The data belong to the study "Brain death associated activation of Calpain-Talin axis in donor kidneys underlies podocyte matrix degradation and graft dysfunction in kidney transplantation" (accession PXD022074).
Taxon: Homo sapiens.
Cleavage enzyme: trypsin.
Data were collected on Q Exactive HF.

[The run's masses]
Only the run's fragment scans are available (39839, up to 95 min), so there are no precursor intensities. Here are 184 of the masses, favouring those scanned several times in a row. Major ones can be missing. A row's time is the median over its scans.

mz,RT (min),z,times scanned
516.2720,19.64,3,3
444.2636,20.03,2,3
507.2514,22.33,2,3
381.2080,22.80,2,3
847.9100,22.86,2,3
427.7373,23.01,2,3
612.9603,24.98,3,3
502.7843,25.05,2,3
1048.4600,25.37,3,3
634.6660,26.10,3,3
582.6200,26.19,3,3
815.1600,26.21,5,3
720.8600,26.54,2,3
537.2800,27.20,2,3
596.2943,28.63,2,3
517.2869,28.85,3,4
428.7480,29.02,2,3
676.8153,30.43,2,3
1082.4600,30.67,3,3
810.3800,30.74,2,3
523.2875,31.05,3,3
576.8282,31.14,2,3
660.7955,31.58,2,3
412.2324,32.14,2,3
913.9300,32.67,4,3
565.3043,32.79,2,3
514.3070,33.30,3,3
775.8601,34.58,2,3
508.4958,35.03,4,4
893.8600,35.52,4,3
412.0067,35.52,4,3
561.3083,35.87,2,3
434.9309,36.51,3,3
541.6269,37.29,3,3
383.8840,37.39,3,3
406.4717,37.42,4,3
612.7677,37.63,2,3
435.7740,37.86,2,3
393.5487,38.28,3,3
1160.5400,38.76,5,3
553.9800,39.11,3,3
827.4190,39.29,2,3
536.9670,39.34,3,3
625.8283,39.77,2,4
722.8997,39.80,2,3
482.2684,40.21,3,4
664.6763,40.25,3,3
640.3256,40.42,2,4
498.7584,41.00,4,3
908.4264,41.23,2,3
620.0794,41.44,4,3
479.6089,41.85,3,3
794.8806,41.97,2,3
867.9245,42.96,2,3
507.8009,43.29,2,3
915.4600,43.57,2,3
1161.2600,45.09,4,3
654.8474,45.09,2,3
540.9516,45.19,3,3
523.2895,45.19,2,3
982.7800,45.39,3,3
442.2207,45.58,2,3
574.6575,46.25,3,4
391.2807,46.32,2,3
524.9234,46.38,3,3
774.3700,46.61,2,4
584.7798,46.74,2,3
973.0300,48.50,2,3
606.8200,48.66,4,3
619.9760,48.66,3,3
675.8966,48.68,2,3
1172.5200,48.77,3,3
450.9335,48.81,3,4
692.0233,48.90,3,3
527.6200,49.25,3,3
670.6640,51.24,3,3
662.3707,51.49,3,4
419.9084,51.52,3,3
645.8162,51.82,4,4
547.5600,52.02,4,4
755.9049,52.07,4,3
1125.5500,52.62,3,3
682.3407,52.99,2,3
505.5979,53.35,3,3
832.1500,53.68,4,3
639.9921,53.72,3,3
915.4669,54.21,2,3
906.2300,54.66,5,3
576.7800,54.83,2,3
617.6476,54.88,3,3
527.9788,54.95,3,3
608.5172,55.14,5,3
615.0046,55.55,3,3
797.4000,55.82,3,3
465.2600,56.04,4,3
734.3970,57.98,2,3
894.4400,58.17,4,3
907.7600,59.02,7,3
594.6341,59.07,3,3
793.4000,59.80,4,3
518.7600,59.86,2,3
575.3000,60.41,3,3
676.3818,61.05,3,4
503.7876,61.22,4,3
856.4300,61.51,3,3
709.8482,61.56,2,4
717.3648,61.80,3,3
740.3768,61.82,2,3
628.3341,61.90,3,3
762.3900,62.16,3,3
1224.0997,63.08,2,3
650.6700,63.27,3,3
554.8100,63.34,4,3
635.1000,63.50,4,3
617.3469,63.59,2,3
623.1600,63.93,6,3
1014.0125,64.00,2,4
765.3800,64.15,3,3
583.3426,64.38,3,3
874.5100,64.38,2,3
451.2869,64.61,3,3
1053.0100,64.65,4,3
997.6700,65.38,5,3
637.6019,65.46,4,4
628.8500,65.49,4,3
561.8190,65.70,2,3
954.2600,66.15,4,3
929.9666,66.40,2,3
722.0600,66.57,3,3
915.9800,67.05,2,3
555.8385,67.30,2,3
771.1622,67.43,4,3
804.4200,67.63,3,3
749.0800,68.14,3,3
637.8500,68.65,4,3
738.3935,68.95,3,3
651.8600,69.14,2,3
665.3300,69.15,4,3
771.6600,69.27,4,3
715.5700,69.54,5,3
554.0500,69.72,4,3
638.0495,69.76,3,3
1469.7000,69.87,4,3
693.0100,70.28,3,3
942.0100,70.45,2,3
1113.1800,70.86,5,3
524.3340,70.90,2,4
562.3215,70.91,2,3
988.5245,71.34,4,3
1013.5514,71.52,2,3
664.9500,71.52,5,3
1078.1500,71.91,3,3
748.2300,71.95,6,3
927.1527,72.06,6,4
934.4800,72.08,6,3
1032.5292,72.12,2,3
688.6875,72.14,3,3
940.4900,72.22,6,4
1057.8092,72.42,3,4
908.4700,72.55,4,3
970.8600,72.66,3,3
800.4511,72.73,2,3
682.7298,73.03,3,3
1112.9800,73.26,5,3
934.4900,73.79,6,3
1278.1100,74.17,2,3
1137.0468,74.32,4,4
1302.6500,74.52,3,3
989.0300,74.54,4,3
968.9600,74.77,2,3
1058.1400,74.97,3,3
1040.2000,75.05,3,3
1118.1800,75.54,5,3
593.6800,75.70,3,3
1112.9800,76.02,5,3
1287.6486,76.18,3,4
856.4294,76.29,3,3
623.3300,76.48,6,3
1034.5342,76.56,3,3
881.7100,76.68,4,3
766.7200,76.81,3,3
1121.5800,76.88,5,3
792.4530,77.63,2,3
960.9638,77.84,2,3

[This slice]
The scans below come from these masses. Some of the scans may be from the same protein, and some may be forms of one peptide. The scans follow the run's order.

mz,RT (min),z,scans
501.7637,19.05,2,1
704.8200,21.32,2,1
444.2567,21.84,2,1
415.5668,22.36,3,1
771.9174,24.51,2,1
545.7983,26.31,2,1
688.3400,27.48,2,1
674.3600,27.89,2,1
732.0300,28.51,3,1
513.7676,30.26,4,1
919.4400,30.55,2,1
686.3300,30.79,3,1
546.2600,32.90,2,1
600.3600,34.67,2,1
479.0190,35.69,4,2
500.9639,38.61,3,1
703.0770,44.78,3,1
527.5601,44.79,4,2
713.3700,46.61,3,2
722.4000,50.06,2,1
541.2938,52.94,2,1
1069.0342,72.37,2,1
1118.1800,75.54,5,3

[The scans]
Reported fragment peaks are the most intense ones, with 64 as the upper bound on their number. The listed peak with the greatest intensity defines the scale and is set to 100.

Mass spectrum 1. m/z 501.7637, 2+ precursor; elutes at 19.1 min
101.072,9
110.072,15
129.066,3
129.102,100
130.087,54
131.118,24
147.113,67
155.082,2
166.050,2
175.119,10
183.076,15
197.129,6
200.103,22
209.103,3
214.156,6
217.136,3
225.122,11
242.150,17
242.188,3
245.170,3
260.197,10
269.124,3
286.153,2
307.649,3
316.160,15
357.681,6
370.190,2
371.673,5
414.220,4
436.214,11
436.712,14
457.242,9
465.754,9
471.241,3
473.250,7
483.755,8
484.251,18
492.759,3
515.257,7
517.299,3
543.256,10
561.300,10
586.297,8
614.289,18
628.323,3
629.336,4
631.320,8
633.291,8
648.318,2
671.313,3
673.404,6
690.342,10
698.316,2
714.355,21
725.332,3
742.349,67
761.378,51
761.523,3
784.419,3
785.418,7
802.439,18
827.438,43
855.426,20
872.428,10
Annotated peaks: [(101.072, "immonium Q"), (129.102, "y(1)-H2O"), (130.087, "y(1)-NH3"), (147.113, "y(1)"), (214.156, "a(2)"), (225.122, "b(2)-NH3"), (242.150, "b(2)"), (436.214, "y(7)-H2O++"), (436.712, "y(7)-NH3++"), (492.759, "prec-H2O++"), (561.300, "y(4)"), (690.342, "y(5)"), (761.378, "y(6)")]
Top hit: LQAEEREK [more likely than not, 70%]

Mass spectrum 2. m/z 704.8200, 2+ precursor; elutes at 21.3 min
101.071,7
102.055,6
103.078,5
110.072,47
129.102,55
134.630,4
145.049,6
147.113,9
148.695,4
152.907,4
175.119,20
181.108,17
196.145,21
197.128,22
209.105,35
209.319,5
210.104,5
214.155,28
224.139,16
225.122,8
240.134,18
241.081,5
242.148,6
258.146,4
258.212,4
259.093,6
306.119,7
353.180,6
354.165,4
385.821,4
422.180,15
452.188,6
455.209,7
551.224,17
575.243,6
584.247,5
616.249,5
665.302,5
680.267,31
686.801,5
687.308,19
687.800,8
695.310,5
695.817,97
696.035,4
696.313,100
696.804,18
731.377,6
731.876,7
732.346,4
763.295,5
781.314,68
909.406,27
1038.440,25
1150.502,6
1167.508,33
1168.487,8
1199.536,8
Annotated peaks: [(101.071, "a(1)"), (102.055, "immonium E"), (175.119, "y(1)"), (214.155, "a(2)"), (224.139, "b(2)-H2O"), (225.122, "b(2)-NH3"), (240.134, "internal EK-H2O"), (241.081, "internal EE-H2O"), (242.148, "b(2)"), (258.146, "internal EK"), (259.093, "internal EE"), (353.180, "b(3)-H2O"), (354.165, "b(3)-NH3"), (422.180, "y(3)"), (455.209, "y(7)++"), (551.224, "y(4)"), (575.243, "y(9)-H2O++"), (584.247, "y(9)++"), (680.267, "y(5)"), (695.817, "prec-H2O++"), (696.313, "prec-NH3++"), (763.295, "y(6)-H2O"), (781.314, "y(6)"), (909.406, "y(7)"), (1038.440, "y(8)"), (1167.508, "y(9)")]
Top hit: QLEEKTEEC[Carbamidomethyl]SR [almost certain, 99%]

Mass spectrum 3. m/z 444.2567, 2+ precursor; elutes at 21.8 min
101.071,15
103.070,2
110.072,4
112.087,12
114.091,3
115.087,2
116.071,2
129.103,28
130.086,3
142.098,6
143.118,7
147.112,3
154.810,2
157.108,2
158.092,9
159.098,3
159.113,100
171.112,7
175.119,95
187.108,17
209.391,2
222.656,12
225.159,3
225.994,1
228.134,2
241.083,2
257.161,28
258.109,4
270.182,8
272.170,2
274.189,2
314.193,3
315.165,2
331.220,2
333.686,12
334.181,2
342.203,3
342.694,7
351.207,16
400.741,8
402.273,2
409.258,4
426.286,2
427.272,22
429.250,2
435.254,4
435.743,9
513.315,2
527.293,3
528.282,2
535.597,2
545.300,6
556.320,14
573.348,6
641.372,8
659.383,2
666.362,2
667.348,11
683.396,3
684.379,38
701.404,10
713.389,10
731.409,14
Annotated peaks: [(101.071, "immonium Q"), (112.087, "immonium R-NH3"), (157.108, "y(1)-H2O"), (158.092, "y(1)-NH3"), (159.113, "a(2)"), (175.119, "y(1)"), (187.108, "b(2)"), (228.134, "internal VQ"), (258.109, "internal QE"), (314.193, "y(2)-NH3"), (315.165, "b(3)"), (331.220, "y(2)"), (342.203, "y(5)-H2O++"), (342.694, "y(5)-NH3++"), (351.207, "y(5)++"), (400.741, "y(6)++"), (435.254, "prec-H2O++"), (435.743, "prec-NH3++"), (527.293, "internal QELR"), (556.320, "y(4)-NH3"), (573.348, "y(4)"), (683.396, "y(5)-H2O"), (684.379, "y(5)-NH3"), (701.404, "y(5)"), (713.389, "b(6)")]
Top hit: SVQELRR [highly likely, 95%]

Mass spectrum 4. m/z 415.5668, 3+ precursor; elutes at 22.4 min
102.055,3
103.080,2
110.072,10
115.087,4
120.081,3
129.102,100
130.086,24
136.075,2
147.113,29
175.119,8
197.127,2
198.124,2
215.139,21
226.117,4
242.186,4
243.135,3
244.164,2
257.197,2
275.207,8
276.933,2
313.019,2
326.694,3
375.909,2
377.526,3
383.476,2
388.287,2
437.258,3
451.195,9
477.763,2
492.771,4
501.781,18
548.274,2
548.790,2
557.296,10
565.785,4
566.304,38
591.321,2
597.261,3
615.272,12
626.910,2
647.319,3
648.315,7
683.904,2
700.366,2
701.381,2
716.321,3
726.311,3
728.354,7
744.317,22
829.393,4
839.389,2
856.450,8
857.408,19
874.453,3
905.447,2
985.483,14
Annotated peaks: [(102.055, "immonium E"), (129.102, "y(1)-H2O"), (130.086, "y(1)-NH3"), (147.113, "y(1)"), (215.139, "a(2)"), (242.186, "internal LK"), (243.135, "b(2)"), (257.197, "y(2)-H2O"), (275.207, "y(2)"), (388.287, "y(3)"), (437.258, "y(7)++"), (492.771, "y(8)-H2O++"), (501.781, "y(8)++"), (557.296, "y(9)-H2O++"), (566.304, "y(9)++"), (700.366, "a(6)"), (728.354, "b(6)"), (839.389, "b(7)-H2O"), (857.408, "b(7)")]
Top hit: LEEREAELKK [almost certain, 99%]

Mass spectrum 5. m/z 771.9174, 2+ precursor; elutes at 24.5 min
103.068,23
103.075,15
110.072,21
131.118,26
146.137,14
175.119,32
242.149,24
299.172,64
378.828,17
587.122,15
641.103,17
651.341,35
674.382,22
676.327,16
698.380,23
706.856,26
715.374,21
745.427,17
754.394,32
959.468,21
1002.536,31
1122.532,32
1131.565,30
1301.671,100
Annotated peaks: [(175.119, "y(1)"), (242.149, "b(2)"), (299.172, "b(3)"), (651.341, "y(11)++"), (674.382, "y(5)"), (706.856, "y(12)-NH3++"), (715.374, "y(12)++"), (745.427, "y(6)"), (1002.536, "y(8)"), (1131.565, "y(9)"), (1301.671, "y(11)")]
Top hit: LQGLEQEAENKKR [almost certain, 99%]

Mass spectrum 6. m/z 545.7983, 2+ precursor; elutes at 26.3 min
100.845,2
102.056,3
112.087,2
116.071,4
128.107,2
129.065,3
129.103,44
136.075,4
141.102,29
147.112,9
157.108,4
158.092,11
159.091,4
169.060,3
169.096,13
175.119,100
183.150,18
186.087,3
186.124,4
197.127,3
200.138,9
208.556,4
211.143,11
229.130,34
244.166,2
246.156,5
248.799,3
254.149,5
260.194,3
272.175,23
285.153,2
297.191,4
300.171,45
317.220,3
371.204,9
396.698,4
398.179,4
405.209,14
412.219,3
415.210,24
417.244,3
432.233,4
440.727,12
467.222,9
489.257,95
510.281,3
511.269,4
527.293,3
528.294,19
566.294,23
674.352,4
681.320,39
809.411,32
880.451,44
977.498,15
Annotated peaks: [(102.056, "immonium E"), (112.087, "immonium R-NH3"), (136.075, "immonium Y"), (141.102, "internal PA-CO"), (157.108, "y(1)-H2O"), (158.092, "y(1)-NH3"), (169.096, "internal PA"), (175.119, "y(1)"), (183.150, "a(2)"), (197.127, "b(4)-NH3++"), (200.138, "internal AK"), (211.143, "b(2)"), (254.149, "b(5)-H2O++"), (297.191, "internal PAK"), (396.698, "y(6)-NH3++"), (405.209, "y(6)++"), (412.219, "internal PAKD"), (440.727, "y(7)++"), (467.222, "y(3)"), (489.257, "y(8)++"), (566.294, "y(4)"), (674.352, "internal PAKDVY"), (681.320, "y(5)"), (809.411, "y(6)"), (880.451, "y(7)"), (977.498, "y(8)")]
Top hit: LPAKDVYER [almost certain, 99%]

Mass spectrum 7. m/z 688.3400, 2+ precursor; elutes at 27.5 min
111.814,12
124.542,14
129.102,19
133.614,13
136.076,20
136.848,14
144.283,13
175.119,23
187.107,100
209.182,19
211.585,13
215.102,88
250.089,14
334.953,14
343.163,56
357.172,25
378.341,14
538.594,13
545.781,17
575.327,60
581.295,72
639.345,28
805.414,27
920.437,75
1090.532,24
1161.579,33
Annotated peaks: [(175.119, "y(1)"), (187.107, "a(2)"), (215.102, "b(2)"), (343.163, "b(4)"), (545.781, "y(10)++"), (575.327, "y(5)"), (581.295, "y(11)++"), (805.414, "y(7)"), (920.437, "y(8)"), (1090.532, "y(10)"), (1161.579, "y(11)")]
Top hit: DVAGLDTEGSKQR [highly likely, 90%]

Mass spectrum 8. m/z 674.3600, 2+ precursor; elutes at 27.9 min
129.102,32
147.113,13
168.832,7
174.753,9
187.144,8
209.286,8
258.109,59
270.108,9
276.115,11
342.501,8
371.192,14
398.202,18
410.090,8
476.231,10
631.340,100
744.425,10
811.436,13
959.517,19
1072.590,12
Annotated peaks: [(129.102, "y(1)-H2O"), (147.113, "y(1)"), (258.109, "b(3)-H2O"), (270.108, "internal PGD"), (276.115, "b(3)"), (371.192, "b(4)-H2O"), (398.202, "internal PGDK"), (476.231, "b(5)"), (631.340, "y(6)"), (744.425, "y(7)"), (959.517, "y(9)"), (1072.590, "y(10)")]
Top hit: SSTLSQLPGDKSK [almost certain, 99%]

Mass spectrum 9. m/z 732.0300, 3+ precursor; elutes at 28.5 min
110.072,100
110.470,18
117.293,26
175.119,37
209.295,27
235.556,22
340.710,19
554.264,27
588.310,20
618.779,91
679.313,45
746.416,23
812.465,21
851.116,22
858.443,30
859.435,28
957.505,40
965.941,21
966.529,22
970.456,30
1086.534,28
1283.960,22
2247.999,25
Annotated peaks: [(110.072, "immonium H"), (175.119, "y(1)"), (554.264, "b(9)++"), (618.779, "b(10)++"), (858.443, "y(7)"), (957.505, "y(8)"), (965.941, "b(16)-NH3++"), (970.456, "b(8)"), (1086.534, "y(9)")]
Top hit: AQREVEEQHEVNEQLQAR picked at isotope +1 [highly likely, 90%]

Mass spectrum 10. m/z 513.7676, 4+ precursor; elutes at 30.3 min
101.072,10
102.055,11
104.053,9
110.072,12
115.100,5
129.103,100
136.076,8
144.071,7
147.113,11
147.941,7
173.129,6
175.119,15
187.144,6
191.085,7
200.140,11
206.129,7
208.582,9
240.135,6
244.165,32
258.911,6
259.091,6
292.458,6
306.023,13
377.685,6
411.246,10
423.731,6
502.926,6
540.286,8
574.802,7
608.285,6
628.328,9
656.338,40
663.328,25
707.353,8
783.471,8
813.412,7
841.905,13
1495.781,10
Annotated peaks: [(101.072, "a(2)"), (102.055, "immonium E"), (110.072, "immonium H"), (175.119, "y(1)"), (206.129, "y(3)++"), (411.246, "y(3)"), (540.286, "y(4)"), (628.328, "b(6)"), (663.328, "y(11)++"), (707.353, "b(13)++"), (841.905, "y(14)++")]
Top hit: GALKEEVASRDQEVEHVR [highly likely, 90%]

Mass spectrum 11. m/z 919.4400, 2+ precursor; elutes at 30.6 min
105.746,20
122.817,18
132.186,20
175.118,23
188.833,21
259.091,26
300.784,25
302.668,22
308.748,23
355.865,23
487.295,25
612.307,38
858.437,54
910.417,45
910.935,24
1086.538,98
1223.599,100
Annotated peaks: [(175.118, "y(1)"), (259.091, "internal EE"), (487.295, "y(4)"), (612.307, "y(10)++"), (858.437, "y(7)"), (910.417, "prec-H2O++"), (1086.538, "y(9)"), (1223.599, "y(10)")]
Top hit: EVEEQHEVNEQLQAR [highly likely, 90%]

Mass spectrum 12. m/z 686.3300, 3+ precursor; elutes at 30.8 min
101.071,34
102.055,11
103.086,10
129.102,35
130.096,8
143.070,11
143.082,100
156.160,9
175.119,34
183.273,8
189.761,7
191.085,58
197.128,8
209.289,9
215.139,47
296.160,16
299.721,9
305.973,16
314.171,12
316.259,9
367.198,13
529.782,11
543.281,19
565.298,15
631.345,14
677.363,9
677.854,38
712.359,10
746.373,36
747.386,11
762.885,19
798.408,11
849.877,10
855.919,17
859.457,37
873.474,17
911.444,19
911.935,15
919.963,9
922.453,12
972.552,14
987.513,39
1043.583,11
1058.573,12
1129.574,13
Annotated peaks: [(101.071, "immonium Q"), (102.055, "immonium E"), (129.102, "y(1)-H2O"), (191.085, "a(2)"), (296.160, "internal LEA-H2O"), (314.171, "internal LEA"), (543.281, "y(4)-NH3"), (631.345, "y(5)"), (712.359, "y(12)++"), (762.885, "y(13)++"), (798.408, "y(14)++"), (855.919, "y(15)++"), (873.474, "y(7)"), (911.444, "y(16)-NH3++"), (919.963, "y(16)++"), (972.552, "y(8)"), (1043.583, "y(9)")]
Top hit: SMQDATQDHAVLEAERQK [almost certain, 99%]

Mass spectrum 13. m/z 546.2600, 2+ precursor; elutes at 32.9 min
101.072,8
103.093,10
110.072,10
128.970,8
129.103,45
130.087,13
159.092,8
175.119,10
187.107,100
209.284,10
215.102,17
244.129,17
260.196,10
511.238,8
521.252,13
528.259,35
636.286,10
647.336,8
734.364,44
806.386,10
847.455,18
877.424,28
Against scan 7, the neutral mass is about 284.16 Da lighter. Shared peaks include scan 7's b(2). Shifted by that mass: scan 7's y(7) to 521.252 (y(5) here), y(8) to 636.286 (y(6) here), y(10) to 806.386 (y(8) here), y(11) to 877.424 (y(9) here).
Annotated peaks: [(129.103, "y(1)-H2O"), (130.087, "y(1)-NH3"), (187.107, "a(2)"), (215.102, "b(2)"), (521.252, "y(5)"), (636.286, "y(6)"), (806.386, "y(8)"), (877.424, "y(9)")]
Top hit: DVAGLDTEGSK [more likely than not, 75%]
Apparently also in the isolation window: SGVISGGASDLK (2+, m/z 545.79): b(3) 244.129, y(2) 260.196, y(7) 647.336, y(8) 734.364, y(9) 847.455

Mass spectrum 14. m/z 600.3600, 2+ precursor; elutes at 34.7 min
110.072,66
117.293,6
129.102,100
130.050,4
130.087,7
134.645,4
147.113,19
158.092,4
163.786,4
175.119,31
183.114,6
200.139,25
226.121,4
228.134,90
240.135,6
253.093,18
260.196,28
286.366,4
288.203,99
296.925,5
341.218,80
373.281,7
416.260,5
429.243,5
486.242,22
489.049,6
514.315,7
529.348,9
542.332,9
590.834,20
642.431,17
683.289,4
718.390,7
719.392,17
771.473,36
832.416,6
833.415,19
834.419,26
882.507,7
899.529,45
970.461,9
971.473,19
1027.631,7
Annotated peaks: [(158.092, "y(1)-NH3"), (175.119, "y(1)"), (288.203, "y(2)"), (416.260, "y(3)"), (429.243, "b(4)"), (514.315, "y(8)++"), (529.348, "y(4)"), (642.431, "y(5)"), (771.473, "y(6)"), (882.507, "y(7)-NH3"), (899.529, "y(7)"), (1027.631, "y(8)")]
Top hit: ATKQELLQLR [almost certain, 99%]

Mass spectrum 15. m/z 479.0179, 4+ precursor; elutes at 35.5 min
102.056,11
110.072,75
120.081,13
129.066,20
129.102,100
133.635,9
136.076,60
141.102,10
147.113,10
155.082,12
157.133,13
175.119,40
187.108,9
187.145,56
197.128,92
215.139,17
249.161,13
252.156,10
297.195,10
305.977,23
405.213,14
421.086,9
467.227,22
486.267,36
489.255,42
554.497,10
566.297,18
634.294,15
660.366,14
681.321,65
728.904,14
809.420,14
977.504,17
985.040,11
Compared with scan 6, the neutral mass is about 822.46 Da heavier. The peaks in common include that scan's y(1), y(3), y(4), y(5), y(6), y(6)++, y(8) and y(8)++.
Annotated peaks: [(102.056, "a(1)"), (110.072, "immonium H"), (136.076, "immonium Y"), (175.119, "y(1)"), (215.139, "a(2)"), (405.213, "y(6)++"), (467.227, "y(3)"), (486.267, "y(12)+++"), (489.255, "y(8)++"), (566.297, "y(4)"), (660.366, "y(11)++"), (681.321, "y(5)"), (728.904, "y(12)++"), (809.420, "y(6)"), (977.504, "y(8)")]
Top hit: EITIHTKLPAKDVYER [almost certain, 99%]

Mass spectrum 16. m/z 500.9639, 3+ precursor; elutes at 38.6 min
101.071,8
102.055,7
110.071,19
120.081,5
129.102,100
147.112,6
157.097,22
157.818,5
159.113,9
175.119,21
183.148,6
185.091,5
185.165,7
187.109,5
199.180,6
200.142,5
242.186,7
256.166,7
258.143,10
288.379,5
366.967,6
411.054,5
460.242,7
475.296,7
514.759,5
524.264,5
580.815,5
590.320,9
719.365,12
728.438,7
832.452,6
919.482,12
Annotated peaks: [(101.071, "immonium Q"), (102.055, "immonium E"), (175.119, "y(1)"), (242.186, "b(2)"), (460.242, "y(8)++"), (475.296, "y(4)"), (580.815, "y(10)++"), (590.320, "y(5)"), (719.365, "y(6)"), (832.452, "y(7)"), (919.482, "y(8)")]
Top hit: LKVIQSLEDTAKR [almost certain, 99%]

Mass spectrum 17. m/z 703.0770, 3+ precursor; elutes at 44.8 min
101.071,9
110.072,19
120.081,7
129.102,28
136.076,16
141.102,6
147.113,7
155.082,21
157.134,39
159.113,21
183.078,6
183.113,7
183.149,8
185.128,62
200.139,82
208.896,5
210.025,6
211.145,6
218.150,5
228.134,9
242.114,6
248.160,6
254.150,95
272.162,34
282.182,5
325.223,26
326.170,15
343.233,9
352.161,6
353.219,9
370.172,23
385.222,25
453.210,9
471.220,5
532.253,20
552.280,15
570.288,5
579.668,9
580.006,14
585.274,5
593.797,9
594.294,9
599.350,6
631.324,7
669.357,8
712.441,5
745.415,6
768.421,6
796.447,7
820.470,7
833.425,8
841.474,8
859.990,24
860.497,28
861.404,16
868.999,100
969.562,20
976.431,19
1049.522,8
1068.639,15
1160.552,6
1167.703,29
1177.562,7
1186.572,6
Annotated peaks: [(101.071, "immonium Q"), (110.072, "immonium H"), (129.102, "y(1)-H2O"), (147.113, "y(1)"), (155.082, "internal PG"), (157.134, "a(2)"), (185.128, "b(2)"), (242.114, "internal PGS"), (248.160, "y(2)"), (254.150, "b(3)-H2O"), (272.162, "b(3)"), (353.219, "b(4)-H2O"), (370.172, "internal PGSQ"), (385.222, "y(3)"), (471.220, "internal PGSQT"), (570.288, "internal PGSQTV"), (599.350, "y(5)"), (712.441, "y(6)"), (796.447, "b(16)-H2O++"), (820.470, "y(15)++"), (841.474, "y(7)"), (859.990, "y(16)-H2O++"), (860.497, "y(16)-H2O++ isotope"), (868.999, "y(16)++"), (969.562, "y(8)"), (1068.639, "y(9)"), (1167.703, "y(10)")]
Top hit: LASVPGSQTVVVKEITIHTK [almost certain, 99%]

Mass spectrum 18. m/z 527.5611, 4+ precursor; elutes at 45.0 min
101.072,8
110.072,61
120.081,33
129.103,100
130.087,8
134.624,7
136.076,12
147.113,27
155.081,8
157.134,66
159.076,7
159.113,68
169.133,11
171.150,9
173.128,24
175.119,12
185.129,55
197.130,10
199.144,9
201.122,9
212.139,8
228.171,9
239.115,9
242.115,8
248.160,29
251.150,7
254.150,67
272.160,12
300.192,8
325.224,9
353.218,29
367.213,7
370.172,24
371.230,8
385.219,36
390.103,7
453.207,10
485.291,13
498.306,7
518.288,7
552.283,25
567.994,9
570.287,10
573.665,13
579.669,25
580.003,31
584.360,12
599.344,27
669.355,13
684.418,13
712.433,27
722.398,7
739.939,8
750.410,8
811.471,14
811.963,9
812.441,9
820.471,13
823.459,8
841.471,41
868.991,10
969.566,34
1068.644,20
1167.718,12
Same neutral mass as scan 17, in a different charge state and at about the same time. Recurring here: scan 17's y(5), y(6), y(7), y(8), y(9), y(10), y(15)++ and y(16)++.
Annotated peaks: [(101.072, "immonium Q"), (110.072, "immonium H"), (129.103, "y(1)-H2O"), (130.087, "y(1)-NH3"), (147.113, "y(1)"), (155.081, "internal PG"), (157.134, "a(2)"), (159.076, "internal AS"), (169.133, "internal VP-CO"), (171.150, "internal VV-CO"), (173.128, "internal TV-CO"), (185.129, "b(2)"), (197.130, "internal VP"), (199.144, "internal VV"), (201.122, "internal TV"), (228.171, "internal VK"), (239.115, "internal HT"), (242.115, "internal PGS"), (248.160, "y(2)"), (251.150, "internal IH"), (254.150, "b(3)-H2O"), (272.160, "b(3)"), (300.192, "internal TVV"), (353.218, "b(4)-H2O"), (367.213, "y(3)-H2O"), (370.172, "internal PGSQ"), (371.230, "b(4)"), (385.219, "y(3)"), (485.291, "y(8)++"), (498.306, "y(4)"), (570.287, "internal PGSQTV"), (579.669, "y(16)+++"), (580.003, "y(16)+++ isotope"), (584.360, "y(10)++"), (599.344, "y(5)"), (684.418, "y(12)++"), (712.433, "y(6)"), (739.939, "y(13)-NH3++"), (811.471, "y(15)-H2O++"), (811.963, "y(15)-NH3++"), (820.471, "y(15)++"), (823.459, "y(7)-H2O"), (841.471, "y(7)"), (868.991, "y(16)++"), (969.566, "y(8)"), (1068.644, "y(9)"), (1167.718, "y(10)")]
Top hit: LASVPGSQTVVVKEITIHTK [almost certain, 99%]

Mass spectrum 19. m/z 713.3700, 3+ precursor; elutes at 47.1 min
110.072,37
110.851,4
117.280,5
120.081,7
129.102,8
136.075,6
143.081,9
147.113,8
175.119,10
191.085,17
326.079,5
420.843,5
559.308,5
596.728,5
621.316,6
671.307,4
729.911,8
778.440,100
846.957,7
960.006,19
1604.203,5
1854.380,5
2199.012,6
Annotated peaks: [(110.072, "immonium H"), (120.081, "immonium F"), (143.081, "internal AA"), (175.119, "y(1)"), (191.085, "a(2)"), (729.911, "y(13)++"), (778.440, "y(14)++"), (846.957, "y(15)++"), (960.006, "y(17)++")]
Top hit: SMPEHPAFQNELGIAALRR picked at isotope +1 [highly likely, 90%]

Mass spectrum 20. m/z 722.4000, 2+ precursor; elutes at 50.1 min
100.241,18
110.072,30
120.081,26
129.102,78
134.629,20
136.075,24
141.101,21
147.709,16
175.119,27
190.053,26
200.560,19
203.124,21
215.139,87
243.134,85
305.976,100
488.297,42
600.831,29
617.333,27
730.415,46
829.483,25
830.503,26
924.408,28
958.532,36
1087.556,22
Annotated peaks: [(175.119, "y(1)"), (215.139, "a(2)"), (243.134, "b(2)"), (488.297, "y(4)"), (600.831, "y(10)++"), (617.333, "y(5)"), (730.415, "y(6)"), (829.483, "y(7)"), (958.532, "y(8)"), (1087.556, "y(9)")]
Top hit: ELLEEVLEGKQR picked at isotope +1 [almost certain, 99%]

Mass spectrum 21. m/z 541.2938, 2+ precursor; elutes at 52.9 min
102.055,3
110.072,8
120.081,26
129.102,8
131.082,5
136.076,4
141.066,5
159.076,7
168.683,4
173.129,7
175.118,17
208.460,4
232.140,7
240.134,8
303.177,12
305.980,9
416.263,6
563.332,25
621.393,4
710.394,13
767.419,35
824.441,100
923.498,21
Annotated peaks: [(120.081, "immonium F"), (131.082, "a(2)"), (141.066, "b(2)-H2O"), (159.076, "b(2)"), (175.118, "y(1)"), (232.140, "y(2)"), (240.134, "b(3)-H2O"), (303.177, "y(3)"), (416.263, "y(4)"), (563.332, "y(5)"), (710.394, "y(6)"), (767.419, "y(7)"), (824.441, "y(8)"), (923.498, "y(9)")]
Top hit: GTVGGFFLAGR [almost certain, 99%]

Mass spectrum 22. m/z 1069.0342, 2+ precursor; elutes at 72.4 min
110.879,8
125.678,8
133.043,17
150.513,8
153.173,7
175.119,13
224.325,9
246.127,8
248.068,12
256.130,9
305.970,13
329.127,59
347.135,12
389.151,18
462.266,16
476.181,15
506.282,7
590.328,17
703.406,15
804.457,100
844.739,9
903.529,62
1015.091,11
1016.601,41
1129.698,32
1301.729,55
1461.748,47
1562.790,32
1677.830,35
Annotated peaks: [(133.043, "immonium C(cam)"), (175.119, "y(1)"), (248.068, "internal SC[Carbamidomethyl]"), (329.127, "b(3)-H2O"), (347.135, "b(3)"), (462.266, "y(4)"), (476.181, "internal SC[Carbamidomethyl]LD"), (590.328, "y(5)"), (703.406, "y(6)"), (804.457, "y(7)"), (903.529, "y(8)"), (1016.601, "y(9)"), (1129.698, "y(10)"), (1301.729, "y(12)"), (1461.748, "y(13)"), (1562.790, "y(14)"), (1677.830, "y(15)")]
Top hit: VSC[Carbamidomethyl]LDTC[Carbamidomethyl]GDLLVTLQSLSR [almost certain, 99%]

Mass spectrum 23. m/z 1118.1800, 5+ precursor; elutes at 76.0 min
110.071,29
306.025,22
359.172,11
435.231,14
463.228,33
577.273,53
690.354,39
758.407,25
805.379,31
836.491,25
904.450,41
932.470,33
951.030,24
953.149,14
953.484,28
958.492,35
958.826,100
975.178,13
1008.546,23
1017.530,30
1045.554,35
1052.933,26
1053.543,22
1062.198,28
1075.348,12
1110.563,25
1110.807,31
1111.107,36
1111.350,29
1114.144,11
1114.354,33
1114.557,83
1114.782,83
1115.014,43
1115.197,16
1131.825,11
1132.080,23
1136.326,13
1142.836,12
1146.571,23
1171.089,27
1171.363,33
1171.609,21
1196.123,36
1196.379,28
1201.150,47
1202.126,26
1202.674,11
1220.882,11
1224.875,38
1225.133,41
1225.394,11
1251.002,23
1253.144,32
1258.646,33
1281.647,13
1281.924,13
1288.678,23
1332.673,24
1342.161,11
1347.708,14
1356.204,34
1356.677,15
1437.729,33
Annotated peaks: no assignments
Top hit: none found

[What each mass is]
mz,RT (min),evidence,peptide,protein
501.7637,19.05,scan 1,LQAEEREK (uncertain),"CGN, if the peptide is right"
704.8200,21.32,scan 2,QLEEKTEEC[Carbamidomethyl]SR,CGN
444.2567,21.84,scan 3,SVQELRR,NOMO2 (or a close relative)
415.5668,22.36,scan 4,LEEREAELKK,SPAG9
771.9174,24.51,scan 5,LQGLEQEAENKKR,CGN
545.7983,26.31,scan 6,LPAKDVYER,PODXL
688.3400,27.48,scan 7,DVAGLDTEGSKQR,SPAG9
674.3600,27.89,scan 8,SSTLSQLPGDKSK,SPAG9
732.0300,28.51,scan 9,AQREVEEQHEVNEQLQAR picked at isotope +1,CGN
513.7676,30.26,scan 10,GALKEEVASRDQEVEHVR,CGN
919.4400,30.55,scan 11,EVEEQHEVNEQLQAR,CGN
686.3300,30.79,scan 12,SMQDATQDHAVLEAERQK,CGN
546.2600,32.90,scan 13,DVAGLDTEGSK (uncertain),"SPAG9, if the peptide is right"
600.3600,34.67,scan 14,ATKQELLQLR,CGN
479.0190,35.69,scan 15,EITIHTKLPAKDVYER,PODXL
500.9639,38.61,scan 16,LKVIQSLEDTAKR,TBC1D9B
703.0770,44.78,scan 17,LASVPGSQTVVVKEITIHTK,PODXL
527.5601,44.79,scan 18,LASVPGSQTVVVKEITIHTK,PODXL
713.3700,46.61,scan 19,SMPEHPAFQNELGIAALRR picked at isotope +1,TBC1D9B
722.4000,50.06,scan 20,ELLEEVLEGKQR picked at isotope +1,CGN
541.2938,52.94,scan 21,GTVGGFFLAGR,SLC5A1
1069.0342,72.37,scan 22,VSC[Carbamidomethyl]LDTC[Carbamidomethyl]GDLLVTLQSLSR,NOMO2 (or a close relative)
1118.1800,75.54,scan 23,unknown,-

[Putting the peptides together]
- Scans 2, 5, 9, 10, 11, 12, 14 and 20: 8 peptides of Cingulin (CGN, Q9P2M7). These scans cover residues 395-405, 474-485, 502-519, 532-549, 584-593, 943-955 and 1131-1148 of its 1203 residues. Scan 1 may belong here too.
- Scans 3 and 22: 2 peptides of BOS complex subunit NOMO2 (NOMO2, Q5JPE7). These scans cover residues 509-527 and 701-707 of its 1267 residues. Each could also come from a close relative.
- Scans 4, 7 and 8: 3 peptides of C-Jun-amino-terminal kinase-interacting protein 4 (SPAG9, O60271). These scans cover residues 145-154, 593-605 and 715-727 of its 1321 residues. Scan 13 may belong here too.
- Scans 6, 15, 17 and 18: 3 peptides of Podocalyxin (PODXL, O00592). These scans cover residues 399-427 of its 558 residues.
- Scans 16 and 19: 2 peptides of TBC1 domain family member 9B (TBC1D9B, Q66K14). These scans cover residues 560-578 and 791-803 of its 1250 residues.